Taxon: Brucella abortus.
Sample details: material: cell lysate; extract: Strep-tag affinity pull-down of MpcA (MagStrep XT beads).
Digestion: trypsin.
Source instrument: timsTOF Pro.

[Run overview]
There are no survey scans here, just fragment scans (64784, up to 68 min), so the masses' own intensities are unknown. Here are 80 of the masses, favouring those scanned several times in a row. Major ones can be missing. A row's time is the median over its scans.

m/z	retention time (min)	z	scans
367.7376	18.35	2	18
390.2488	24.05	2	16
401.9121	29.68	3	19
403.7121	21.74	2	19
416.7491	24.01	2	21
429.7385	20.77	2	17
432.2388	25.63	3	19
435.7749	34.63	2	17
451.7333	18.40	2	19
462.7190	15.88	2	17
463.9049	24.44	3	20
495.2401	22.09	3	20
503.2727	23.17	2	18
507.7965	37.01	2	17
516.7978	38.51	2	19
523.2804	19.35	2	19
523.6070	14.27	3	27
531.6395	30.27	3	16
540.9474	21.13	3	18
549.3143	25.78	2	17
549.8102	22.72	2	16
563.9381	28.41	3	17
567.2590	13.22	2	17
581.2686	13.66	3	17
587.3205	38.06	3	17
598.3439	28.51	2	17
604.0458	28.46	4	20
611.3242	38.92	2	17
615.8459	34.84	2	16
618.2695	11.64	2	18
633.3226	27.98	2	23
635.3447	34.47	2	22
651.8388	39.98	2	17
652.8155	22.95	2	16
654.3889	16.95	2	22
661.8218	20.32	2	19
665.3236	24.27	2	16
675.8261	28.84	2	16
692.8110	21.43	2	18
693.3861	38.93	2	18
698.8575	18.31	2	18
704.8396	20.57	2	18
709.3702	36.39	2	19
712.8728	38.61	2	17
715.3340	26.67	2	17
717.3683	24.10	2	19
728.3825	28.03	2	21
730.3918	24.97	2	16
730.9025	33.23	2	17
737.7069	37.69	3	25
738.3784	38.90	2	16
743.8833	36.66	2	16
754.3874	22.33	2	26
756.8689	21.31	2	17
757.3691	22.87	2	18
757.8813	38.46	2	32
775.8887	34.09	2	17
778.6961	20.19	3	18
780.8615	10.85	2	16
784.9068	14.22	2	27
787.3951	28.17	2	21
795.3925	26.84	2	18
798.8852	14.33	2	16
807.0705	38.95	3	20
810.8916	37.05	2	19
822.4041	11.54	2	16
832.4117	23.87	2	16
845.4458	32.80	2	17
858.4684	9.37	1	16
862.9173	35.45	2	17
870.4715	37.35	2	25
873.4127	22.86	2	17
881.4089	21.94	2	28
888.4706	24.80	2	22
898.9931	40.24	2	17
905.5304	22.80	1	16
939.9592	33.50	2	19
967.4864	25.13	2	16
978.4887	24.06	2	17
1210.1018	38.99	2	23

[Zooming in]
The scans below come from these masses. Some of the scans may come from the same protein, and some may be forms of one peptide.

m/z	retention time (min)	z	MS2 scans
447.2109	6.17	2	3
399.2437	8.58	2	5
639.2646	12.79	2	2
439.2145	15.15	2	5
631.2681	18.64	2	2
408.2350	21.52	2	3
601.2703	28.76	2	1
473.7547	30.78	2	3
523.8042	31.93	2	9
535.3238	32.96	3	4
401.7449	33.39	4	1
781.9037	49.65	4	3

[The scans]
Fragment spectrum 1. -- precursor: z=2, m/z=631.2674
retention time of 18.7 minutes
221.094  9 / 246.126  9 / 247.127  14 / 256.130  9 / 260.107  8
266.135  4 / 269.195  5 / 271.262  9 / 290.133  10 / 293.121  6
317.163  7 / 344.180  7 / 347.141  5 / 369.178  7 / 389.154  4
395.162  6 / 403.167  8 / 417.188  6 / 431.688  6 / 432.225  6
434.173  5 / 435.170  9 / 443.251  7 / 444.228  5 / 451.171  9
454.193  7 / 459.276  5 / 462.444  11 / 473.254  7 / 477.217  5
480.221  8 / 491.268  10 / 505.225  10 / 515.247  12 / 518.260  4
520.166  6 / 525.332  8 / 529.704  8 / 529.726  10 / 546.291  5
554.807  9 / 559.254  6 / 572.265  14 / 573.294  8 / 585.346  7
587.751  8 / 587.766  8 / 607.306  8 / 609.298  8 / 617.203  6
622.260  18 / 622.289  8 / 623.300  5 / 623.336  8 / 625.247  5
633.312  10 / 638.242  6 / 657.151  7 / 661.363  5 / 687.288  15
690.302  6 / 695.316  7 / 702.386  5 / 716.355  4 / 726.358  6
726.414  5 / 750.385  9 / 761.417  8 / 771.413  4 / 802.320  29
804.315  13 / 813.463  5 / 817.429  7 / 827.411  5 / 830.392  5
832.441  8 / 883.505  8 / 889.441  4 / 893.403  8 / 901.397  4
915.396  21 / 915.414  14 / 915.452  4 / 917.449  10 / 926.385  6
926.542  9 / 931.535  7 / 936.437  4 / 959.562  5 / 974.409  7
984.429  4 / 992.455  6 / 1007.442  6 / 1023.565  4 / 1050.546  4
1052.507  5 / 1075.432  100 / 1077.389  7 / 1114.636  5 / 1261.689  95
Interpretation: SVC(+57.02)LDDEMHR, 0.99
Protein: Ubiquinol oxidase subunit 2 (cyoA, Q57FX2)
Peak annotations: 572.265 y4 | 687.288 y5 +D | 802.320 y6 +D | 915.396 y7 +L | 1075.432 y8 +C(+57.02) | 587.751 y9++ +V | 347.141 b3 +SVC(+57.02) | 529.704 y8-NH3++ | 622.260 parent-H2O++

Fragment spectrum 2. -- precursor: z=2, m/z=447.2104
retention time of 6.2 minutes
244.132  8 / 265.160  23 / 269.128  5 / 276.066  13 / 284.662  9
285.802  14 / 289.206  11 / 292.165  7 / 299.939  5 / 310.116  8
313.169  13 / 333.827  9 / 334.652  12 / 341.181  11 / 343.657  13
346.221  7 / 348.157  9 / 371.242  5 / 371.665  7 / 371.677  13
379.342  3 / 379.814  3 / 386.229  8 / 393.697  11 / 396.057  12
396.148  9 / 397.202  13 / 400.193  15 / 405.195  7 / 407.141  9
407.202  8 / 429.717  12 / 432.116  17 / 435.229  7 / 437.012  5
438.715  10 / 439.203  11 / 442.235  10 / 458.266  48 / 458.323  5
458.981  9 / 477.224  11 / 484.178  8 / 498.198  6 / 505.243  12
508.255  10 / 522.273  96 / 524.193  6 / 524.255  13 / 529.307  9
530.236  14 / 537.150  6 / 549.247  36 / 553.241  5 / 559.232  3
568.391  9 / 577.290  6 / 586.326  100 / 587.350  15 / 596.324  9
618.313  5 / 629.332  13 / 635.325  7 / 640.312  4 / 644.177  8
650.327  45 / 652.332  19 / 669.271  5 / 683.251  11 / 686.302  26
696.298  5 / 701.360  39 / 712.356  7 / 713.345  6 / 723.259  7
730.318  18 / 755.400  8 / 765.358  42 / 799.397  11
Interpretation: QDGASM(+15.99)LR, 0.90
Protein: GlcG protein (BruAb1_1757, Q57BA9)
Peak annotations: 522.273 y4 | 650.327 y6 +GA | 765.358 y7 +D | 371.242 y3-CH4SO | 505.243 y4-NH3 | 529.307 y5-CH4SO | 586.326 y6-CH4SO | 701.360 y7-CH4SO

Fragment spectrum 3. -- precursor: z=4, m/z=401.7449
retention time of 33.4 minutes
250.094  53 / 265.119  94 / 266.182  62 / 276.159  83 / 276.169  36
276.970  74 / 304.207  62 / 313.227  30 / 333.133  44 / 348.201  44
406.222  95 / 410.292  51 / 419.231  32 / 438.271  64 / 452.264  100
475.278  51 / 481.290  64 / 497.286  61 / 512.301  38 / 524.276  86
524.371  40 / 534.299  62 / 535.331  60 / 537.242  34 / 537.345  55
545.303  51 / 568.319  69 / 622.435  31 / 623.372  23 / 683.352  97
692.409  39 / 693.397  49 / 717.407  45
Interpretation: LKPLAVSVLDAGGHVK, 0.90
Protein: GlcG protein (BruAb1_1757, Q57BA9)
Peak annotations: 497.286 y5 | 568.319 y6 +A | 683.352 y7 +D | 622.435 b6

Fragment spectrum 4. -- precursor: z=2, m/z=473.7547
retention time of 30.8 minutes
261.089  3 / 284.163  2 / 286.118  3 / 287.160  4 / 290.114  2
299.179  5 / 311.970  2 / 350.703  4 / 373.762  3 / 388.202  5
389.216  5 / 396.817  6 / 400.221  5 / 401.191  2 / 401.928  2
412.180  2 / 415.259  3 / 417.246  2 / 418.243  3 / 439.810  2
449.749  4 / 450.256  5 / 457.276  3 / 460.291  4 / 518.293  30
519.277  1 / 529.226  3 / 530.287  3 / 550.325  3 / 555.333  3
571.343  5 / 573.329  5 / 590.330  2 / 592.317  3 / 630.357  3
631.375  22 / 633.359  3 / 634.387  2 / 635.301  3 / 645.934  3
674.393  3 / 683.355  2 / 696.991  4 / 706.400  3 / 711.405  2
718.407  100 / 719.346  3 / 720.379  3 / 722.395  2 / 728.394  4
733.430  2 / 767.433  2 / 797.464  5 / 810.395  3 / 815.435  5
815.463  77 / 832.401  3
Interpretation: MPSLTLER, 0.99
Protein: GlcG protein (BruAb1_1757, Q57BA9)
Peak annotations: 417.246 y3 +LER | 518.293 y4 +T | 631.375 y5 +L | 718.407 y6 +S | 815.463 y7 +P | 400.221 y3-NH3 | 350.703 y6-H2O++

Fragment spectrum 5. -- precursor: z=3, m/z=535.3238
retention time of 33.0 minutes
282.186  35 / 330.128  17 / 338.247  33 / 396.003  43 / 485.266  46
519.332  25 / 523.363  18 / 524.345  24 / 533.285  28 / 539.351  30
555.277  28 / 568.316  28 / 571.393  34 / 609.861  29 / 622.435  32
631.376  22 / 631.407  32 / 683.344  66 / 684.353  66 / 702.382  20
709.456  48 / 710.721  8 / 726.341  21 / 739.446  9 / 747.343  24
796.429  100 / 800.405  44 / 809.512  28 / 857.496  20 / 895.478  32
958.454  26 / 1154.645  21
The same neutral mass as scan 3, at another charge and at about the same time. Recurring here: that scan's b6, y6 and y7.
Interpretation: LKPLAVSVLDAGGHVK, 0.90
Protein: GlcG protein (BruAb1_1757, Q57BA9)
Peak annotations: 568.316 y6 | 683.344 y7 +D | 796.429 y8 +L | 523.363 b5 | 622.435 b6 +V | 709.456 b7 +S

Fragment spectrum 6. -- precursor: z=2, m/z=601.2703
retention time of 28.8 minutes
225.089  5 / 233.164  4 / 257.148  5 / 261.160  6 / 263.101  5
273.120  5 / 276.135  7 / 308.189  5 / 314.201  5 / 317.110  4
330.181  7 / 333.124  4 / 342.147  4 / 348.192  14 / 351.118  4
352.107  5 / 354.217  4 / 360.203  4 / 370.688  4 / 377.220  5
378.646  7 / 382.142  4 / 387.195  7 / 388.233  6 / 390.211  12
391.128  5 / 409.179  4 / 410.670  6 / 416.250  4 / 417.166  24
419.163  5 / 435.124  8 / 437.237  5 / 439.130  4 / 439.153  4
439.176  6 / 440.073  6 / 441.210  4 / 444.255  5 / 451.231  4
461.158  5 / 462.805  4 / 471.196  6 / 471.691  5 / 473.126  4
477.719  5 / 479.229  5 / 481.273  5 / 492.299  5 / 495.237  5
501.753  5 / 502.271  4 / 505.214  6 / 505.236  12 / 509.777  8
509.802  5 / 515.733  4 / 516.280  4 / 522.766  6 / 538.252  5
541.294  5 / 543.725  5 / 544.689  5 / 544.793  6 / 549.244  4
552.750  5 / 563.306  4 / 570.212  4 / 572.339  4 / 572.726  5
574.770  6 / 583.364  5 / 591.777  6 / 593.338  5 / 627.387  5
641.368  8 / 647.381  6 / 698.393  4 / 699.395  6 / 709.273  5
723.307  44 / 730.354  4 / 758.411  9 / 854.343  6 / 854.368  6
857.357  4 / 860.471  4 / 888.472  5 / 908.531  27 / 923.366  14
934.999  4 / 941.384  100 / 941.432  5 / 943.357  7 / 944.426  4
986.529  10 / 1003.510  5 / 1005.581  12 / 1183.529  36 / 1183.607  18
Interpretation: FISMMSDTGGR, 0.99
Protein: DUF4345 domain-containing protein (BruAb1_1783, Q57B84)
Peak annotations: 390.211 y4 | 505.236 y5 +D | 723.307 y7 +MS | 854.343 y8 +M | 941.384 y9 +S | 471.196 y9++ | 261.160 b2 +FI | 348.192 b3 +S | 479.229 b4 +M | 419.163 y8-NH3++ | 923.366 y9-H2O | 330.181 b3-H2O | 233.164 a2

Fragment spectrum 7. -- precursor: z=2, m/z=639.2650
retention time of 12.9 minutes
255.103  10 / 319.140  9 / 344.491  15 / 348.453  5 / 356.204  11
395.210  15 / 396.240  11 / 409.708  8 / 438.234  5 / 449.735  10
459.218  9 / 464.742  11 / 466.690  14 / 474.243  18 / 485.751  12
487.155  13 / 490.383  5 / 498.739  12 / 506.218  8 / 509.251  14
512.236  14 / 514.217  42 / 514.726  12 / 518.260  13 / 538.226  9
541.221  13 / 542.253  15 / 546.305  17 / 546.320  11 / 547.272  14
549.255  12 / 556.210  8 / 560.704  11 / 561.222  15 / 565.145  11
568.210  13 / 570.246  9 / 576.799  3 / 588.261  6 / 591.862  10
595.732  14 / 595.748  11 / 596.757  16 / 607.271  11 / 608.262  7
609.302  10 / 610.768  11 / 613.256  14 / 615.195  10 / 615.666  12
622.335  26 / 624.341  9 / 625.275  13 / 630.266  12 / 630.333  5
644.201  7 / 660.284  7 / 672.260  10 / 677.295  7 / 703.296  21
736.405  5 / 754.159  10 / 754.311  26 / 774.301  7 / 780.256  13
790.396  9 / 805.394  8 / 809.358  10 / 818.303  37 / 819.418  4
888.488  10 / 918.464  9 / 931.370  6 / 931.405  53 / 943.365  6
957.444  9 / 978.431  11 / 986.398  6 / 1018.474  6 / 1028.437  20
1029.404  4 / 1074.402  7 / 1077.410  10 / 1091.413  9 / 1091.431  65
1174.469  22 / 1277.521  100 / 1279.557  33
Against scan 1, the neutral mass is about 16.00 Da heavier. Moved by the same mass: scan 1's y4 to 588.261, y5 to 703.296, y6 to 818.303, y7 to 931.405, y8 to 1091.431.
Interpretation: SVC(+57.02)LDDEM(+15.99)HR, 0.99
Protein: Ubiquinol oxidase subunit 2 (cyoA, Q57FX2)
Peak annotations: 459.218 y3 +M(+15.99)HR | 588.261 y4 +E | 703.296 y5 +D | 818.303 y6 +D | 931.405 y7 +L | 1091.431 y8 +C(+57.02) | 595.748 y9++ +V | 570.246 y4-H2O | 1074.402 y8-NH3 | 672.260 b6-H2O | 319.140 a3 | 607.271 parent-CH4SO++ | 630.266 parent-H2O++

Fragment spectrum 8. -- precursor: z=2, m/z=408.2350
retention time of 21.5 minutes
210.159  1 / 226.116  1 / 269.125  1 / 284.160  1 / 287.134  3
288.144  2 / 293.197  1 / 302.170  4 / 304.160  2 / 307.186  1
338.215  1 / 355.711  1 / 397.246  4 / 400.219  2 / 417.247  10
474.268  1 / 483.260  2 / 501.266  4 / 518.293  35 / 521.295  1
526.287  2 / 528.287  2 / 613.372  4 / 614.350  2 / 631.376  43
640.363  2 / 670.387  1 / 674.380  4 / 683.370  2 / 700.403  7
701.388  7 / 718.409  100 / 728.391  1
Compared with scan 4, the neutral mass is about 131.04 Da lighter. Recurring here: scan 4's y3, y4, y5 and y6.
Interpretation: PSLTLER, 0.99
Protein: GlcG protein (BruAb1_1757, Q57BA9)
Peak annotations: 304.160 y2 +ER | 417.247 y3 +L | 518.293 y4 +T | 631.376 y5 +L | 718.409 y6 +S | 287.134 y2-NH3 | 400.219 y3-NH3 | 501.266 y4-NH3 | 613.372 y5-H2O | 614.350 y5-NH3 | 307.186 y5-H2O++ | 700.403 y6-H2O | 701.388 y6-NH3 | 284.160 int SLT-H2O | 302.170 int SLT

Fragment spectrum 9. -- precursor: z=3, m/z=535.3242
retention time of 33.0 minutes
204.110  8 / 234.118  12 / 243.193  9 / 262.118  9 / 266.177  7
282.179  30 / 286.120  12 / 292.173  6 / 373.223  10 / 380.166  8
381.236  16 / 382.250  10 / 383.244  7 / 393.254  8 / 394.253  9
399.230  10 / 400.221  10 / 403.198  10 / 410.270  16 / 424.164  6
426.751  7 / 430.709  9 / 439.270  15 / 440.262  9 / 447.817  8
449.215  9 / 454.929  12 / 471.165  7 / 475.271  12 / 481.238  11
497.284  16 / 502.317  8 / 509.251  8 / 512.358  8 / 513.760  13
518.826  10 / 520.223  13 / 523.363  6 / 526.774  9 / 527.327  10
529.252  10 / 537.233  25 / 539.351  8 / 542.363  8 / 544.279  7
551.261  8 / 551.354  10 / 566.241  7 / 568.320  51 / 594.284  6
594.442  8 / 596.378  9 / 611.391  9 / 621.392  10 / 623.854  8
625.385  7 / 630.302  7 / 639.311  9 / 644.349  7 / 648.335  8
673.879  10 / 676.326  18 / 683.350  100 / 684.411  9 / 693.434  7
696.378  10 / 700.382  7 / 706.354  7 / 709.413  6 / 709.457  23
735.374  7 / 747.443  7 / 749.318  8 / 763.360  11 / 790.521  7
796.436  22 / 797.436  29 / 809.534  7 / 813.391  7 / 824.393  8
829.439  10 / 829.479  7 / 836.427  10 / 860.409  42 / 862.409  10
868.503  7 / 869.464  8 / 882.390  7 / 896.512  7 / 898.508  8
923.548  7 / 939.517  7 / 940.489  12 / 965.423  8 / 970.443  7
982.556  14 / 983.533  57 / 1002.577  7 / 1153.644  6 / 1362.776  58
The same neutral mass as scan 3, in a different charge state and at about the same time. Recurring here: scan 3's y5, y6 and y7.
Interpretation: LKPLAVSVLDAGGHVK, 0.99
Protein: GlcG protein (BruAb1_1757, Q57BA9)
Peak annotations: 383.244 y3 +HVK | 440.262 y4 +G | 497.284 y5 +G | 568.320 y6 +A | 683.350 y7 +D | 796.436 y8 +L | 1362.776 y14 | 454.929 y14+++ | 523.363 b5 | 709.457 b7 +VS | 518.826 b10++ +VLD | 790.521 b8-H2O

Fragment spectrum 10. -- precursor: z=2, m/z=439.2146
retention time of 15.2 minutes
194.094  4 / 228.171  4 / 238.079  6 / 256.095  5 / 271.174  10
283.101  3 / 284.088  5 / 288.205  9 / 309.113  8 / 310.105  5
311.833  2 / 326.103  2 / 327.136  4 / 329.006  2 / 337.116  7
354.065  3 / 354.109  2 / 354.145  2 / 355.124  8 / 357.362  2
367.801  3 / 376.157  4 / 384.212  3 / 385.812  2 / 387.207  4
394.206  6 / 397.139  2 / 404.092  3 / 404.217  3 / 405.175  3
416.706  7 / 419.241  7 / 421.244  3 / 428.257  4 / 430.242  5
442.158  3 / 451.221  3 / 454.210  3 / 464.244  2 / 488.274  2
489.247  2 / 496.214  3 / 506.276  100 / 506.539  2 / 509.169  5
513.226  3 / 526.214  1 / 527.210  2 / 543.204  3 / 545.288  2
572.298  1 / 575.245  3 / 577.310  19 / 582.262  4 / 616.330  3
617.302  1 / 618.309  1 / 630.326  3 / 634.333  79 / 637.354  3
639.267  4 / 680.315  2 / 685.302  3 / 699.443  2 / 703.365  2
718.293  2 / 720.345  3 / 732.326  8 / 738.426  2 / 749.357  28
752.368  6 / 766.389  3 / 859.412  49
Against scan 2, the neutral mass is about 15.99 Da lighter. Shifted by that mass: scan 2's y4 to 506.276, y6 to 634.333, y7 to 749.357.
Interpretation: QDGASMLR, 0.99
Protein: GlcG protein (BruAb1_1757, Q57BA9)
Peak annotations: 288.205 y2 +LR | 419.241 y3 +M | 506.276 y4 +S | 577.310 y5 +A | 634.333 y6 +G | 749.357 y7 +D | 271.174 y2-NH3 | 489.247 y4-NH3 | 616.330 y6-H2O | 617.302 y6-NH3 | 732.326 y7-NH3 | 283.101 b3-H2O | 284.088 b3-NH3 | 354.145 b4-H2O | 355.124 b4-NH3 | 442.158 b5-NH3 | 685.302 b7-H2O

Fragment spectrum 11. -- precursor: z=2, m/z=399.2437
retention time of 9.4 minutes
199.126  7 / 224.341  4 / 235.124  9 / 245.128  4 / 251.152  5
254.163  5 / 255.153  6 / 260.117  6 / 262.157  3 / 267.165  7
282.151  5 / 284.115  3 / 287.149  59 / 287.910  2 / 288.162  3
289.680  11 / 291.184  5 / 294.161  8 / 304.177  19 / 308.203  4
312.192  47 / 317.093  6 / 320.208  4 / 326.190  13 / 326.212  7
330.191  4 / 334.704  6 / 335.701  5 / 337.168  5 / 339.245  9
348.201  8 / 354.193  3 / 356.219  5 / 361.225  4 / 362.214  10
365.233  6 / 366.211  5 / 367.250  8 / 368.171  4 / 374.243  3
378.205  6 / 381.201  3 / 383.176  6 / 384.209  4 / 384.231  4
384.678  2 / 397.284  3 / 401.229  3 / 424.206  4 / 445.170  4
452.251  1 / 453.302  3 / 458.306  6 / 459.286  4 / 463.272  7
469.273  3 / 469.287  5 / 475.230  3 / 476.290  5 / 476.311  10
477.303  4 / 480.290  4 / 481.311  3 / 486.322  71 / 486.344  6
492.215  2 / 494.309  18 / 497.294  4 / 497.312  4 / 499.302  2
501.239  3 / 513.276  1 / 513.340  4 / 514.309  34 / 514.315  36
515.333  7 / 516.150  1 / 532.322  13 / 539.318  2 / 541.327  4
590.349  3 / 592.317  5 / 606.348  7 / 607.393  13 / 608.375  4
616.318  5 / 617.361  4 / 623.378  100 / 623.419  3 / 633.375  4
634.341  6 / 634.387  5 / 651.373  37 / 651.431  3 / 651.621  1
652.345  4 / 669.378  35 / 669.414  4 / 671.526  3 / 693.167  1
Interpretation: unidentified

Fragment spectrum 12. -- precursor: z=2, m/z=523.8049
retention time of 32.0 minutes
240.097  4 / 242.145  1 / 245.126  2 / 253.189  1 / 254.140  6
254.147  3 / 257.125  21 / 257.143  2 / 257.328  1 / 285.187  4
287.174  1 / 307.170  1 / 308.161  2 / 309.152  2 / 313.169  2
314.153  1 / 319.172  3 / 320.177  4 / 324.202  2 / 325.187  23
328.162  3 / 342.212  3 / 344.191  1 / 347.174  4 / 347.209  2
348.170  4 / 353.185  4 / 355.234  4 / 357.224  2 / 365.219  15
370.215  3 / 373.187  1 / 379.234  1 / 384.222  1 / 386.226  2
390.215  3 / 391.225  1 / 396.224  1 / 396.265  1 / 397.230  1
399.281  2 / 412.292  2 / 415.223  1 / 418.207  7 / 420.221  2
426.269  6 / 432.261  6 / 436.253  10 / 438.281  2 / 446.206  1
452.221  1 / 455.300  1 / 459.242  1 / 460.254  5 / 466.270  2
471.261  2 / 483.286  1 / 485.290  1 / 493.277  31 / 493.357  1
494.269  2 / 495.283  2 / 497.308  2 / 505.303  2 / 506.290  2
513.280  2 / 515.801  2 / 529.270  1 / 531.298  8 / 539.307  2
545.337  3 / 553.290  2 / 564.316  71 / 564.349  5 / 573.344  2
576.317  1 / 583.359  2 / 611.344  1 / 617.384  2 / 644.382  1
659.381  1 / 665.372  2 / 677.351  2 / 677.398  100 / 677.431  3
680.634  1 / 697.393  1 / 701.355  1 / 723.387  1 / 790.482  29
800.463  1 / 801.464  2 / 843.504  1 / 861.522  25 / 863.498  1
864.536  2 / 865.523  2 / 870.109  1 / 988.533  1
Interpretation: ANAIIAGAFAK, 0.99
Protein: GlcG protein (BruAb1_1757, Q57BA9)
Peak annotations: 365.219 y3 +FAK | 436.253 y4 +A | 493.277 y5 +G | 564.316 y6 +A | 677.398 y7 +I | 790.482 y8 +I | 861.522 y9 +A | 257.125 b3 +ANA | 370.215 b4 +I | 483.286 b5 +I | 611.344 b7 +AG | 347.209 y3-H2O | 240.097 b3-NH3 | 353.185 b4-NH3 | 466.270 b5-NH3 | 665.372 b8-NH3 | 342.212 a4 | 455.300 a5 | 583.359 a7 | 347.174 int AGAF | 355.234 int IIAG

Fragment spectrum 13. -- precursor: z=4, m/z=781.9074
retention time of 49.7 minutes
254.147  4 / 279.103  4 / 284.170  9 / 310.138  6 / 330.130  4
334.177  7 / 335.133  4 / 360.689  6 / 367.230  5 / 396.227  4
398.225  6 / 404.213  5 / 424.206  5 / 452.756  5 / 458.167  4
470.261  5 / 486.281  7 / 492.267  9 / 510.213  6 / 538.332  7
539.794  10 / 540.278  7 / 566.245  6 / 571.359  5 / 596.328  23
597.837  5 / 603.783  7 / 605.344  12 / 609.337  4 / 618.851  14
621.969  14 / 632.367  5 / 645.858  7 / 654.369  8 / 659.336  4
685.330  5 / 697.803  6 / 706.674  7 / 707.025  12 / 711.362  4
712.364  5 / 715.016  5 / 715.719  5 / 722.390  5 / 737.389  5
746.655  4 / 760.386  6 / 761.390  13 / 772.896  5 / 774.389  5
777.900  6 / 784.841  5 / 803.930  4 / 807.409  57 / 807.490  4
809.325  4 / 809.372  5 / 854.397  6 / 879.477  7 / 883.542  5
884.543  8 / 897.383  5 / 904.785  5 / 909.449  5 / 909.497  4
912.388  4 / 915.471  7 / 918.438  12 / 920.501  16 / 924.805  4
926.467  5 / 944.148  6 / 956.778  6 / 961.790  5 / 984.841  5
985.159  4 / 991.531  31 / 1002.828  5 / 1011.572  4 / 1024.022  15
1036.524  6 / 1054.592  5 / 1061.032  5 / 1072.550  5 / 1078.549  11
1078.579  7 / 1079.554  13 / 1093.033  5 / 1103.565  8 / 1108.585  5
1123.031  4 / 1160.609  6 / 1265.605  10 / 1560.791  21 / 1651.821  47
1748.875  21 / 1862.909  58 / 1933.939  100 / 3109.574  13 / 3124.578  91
Interpretation: none found

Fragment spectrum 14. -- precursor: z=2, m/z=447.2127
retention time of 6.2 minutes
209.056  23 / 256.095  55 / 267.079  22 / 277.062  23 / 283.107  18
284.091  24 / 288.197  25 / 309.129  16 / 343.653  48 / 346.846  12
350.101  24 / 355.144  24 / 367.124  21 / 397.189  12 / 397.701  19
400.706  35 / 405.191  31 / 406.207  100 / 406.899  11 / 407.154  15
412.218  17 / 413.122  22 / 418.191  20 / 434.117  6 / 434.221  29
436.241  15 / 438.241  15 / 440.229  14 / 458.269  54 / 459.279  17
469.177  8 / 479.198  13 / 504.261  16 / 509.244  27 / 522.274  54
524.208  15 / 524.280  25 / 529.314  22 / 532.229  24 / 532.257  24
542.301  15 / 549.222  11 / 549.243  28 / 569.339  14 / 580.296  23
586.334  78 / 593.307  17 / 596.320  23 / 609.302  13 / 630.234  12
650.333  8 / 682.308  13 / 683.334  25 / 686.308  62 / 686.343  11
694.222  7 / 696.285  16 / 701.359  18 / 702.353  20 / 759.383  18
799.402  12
Compared with scan 10, the neutral mass is about 16.00 Da heavier. Shifted by that mass: scan 10's y4 to 522.274, y5 to 593.307, y6 to 650.333.
Interpretation: QDGASM(+15.99)LR, 0.90
Protein: GlcG protein (BruAb1_1757, Q57BA9)
Peak annotations: 522.274 y4 | 593.307 y5 +A | 650.333 y6 +G | 458.269 y4-CH4SO | 504.261 y4-H2O | 586.334 y6-CH4SO | 701.359 y7-CH4SO | 283.107 b3-H2O | 284.091 b3-NH3

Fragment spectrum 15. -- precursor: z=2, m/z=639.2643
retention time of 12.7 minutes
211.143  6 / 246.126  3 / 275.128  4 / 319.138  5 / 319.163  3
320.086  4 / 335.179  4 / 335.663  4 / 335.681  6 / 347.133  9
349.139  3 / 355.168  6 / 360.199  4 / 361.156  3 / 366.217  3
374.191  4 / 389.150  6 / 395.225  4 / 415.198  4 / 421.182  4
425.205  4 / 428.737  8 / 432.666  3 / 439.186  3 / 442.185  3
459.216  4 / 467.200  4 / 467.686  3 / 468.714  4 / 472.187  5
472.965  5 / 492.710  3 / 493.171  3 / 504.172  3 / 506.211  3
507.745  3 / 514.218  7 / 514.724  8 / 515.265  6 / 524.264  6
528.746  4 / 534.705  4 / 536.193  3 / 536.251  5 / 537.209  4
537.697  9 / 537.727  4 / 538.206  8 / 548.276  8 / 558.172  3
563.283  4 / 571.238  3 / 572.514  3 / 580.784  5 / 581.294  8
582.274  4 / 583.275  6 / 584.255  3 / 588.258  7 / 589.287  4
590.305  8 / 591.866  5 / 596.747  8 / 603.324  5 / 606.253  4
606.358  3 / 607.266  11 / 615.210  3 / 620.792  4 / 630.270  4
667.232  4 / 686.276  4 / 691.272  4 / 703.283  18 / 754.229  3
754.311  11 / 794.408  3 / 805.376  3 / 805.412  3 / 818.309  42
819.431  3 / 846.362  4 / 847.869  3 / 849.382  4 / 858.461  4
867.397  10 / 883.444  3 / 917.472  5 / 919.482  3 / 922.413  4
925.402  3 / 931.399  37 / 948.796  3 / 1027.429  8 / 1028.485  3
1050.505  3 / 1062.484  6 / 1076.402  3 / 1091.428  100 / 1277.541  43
Same precursor as scan 7 and at about the same time. Recurring here: that scan's y3, y4, y5, y6, y7 and y8.
Interpretation: SVC(+57.02)LDDEM(+15.99)HR, 0.99
Protein: Ubiquinol oxidase subunit 2 (cyoA, Q57FX2)
Peak annotations: 459.216 y3 +M(+15.99)HR | 588.258 y4 +E | 703.283 y5 +D | 818.309 y6 +D | 931.399 y7 +L | 1091.428 y8 +C(+57.02) | 347.133 b3 +SVC(+57.02) | 442.185 y3-NH3 | 571.238 y4-NH3 | 754.311 y6-CH4SO | 867.397 y7-CH4SO | 1027.429 y8-CH4SO | 537.209 y8-H2O++ | 537.697 y8-NH3++ | 319.138 a3 | 607.266 parent-CH4SO++ | 630.270 parent-H2O++ | 389.150 int C(+57.02)LD

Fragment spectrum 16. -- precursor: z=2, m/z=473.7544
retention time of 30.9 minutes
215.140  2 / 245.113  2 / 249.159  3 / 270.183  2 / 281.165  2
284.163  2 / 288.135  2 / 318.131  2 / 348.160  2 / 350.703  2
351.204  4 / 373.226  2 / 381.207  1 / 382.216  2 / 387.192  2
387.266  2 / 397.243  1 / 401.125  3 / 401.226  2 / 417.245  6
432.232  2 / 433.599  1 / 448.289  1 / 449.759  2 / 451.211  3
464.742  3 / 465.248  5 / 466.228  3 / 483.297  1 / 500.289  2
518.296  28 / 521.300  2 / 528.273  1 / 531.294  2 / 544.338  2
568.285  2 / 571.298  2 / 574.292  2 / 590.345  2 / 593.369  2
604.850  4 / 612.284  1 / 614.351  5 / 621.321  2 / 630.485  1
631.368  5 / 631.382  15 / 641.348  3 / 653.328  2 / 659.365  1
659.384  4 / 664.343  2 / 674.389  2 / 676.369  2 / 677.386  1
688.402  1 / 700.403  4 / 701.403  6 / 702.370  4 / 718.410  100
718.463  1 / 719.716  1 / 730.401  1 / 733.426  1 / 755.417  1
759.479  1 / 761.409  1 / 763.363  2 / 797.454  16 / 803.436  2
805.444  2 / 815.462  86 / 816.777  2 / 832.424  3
The same precursor as scan 4 and at about the same time. Shared peaks include scan 4's y3, y4, y5, y6 and y7.
Interpretation: MPSLTLER, 0.99
Protein: GlcG protein (BruAb1_1757, Q57BA9)
Peak annotations: 417.245 y3 +LER | 518.296 y4 +T | 631.382 y5 +L | 718.410 y6 +S | 815.462 y7 +P | 500.289 y4-H2O | 614.351 y5-NH3 | 700.403 y6-H2O | 350.703 y6-H2O++ | 797.454 y7-H2O | 288.135 a3 | 464.742 parent-H2O++ | 465.248 parent-NH3++ | 215.140 int LT | 641.348 int PSLTLE

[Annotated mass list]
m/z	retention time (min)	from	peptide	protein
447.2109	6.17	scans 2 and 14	QDGASM(+15.99)LR	GlcG protein (Q57BA9)
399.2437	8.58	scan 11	unknown	-
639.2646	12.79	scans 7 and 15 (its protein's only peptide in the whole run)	SVC(+57.02)LDDEM(+15.99)HR	cyoA (rests on one peptide)
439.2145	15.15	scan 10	QDGASMLR	GlcG protein (Q57BA9)
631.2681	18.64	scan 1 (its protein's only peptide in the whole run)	SVC(+57.02)LDDEMHR	cyoA (rests on one peptide)
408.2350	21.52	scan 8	PSLTLER	GlcG protein (Q57BA9)
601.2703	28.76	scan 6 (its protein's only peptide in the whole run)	FISMMSDTGGR	DUF4345 domain-containing protein (Q57B84) (rests on one peptide)
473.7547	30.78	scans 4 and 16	MPSLTLER	GlcG protein (Q57BA9)
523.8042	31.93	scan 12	ANAIIAGAFAK	GlcG protein (Q57BA9)
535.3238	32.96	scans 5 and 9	LKPLAVSVLDAGGHVK	GlcG protein (Q57BA9)
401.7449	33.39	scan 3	LKPLAVSVLDAGGHVK	GlcG protein (Q57BA9)
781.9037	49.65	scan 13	unknown	-

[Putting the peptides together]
- Scans 2, 3, 4, 5, 8, 9, 10, 12, 14 and 16: 5 peptides of GlcG protein (BruAb1_1757, Q57BA9). These scans cover residues 1-19, 25-40 and 45-52 of its 143 residues.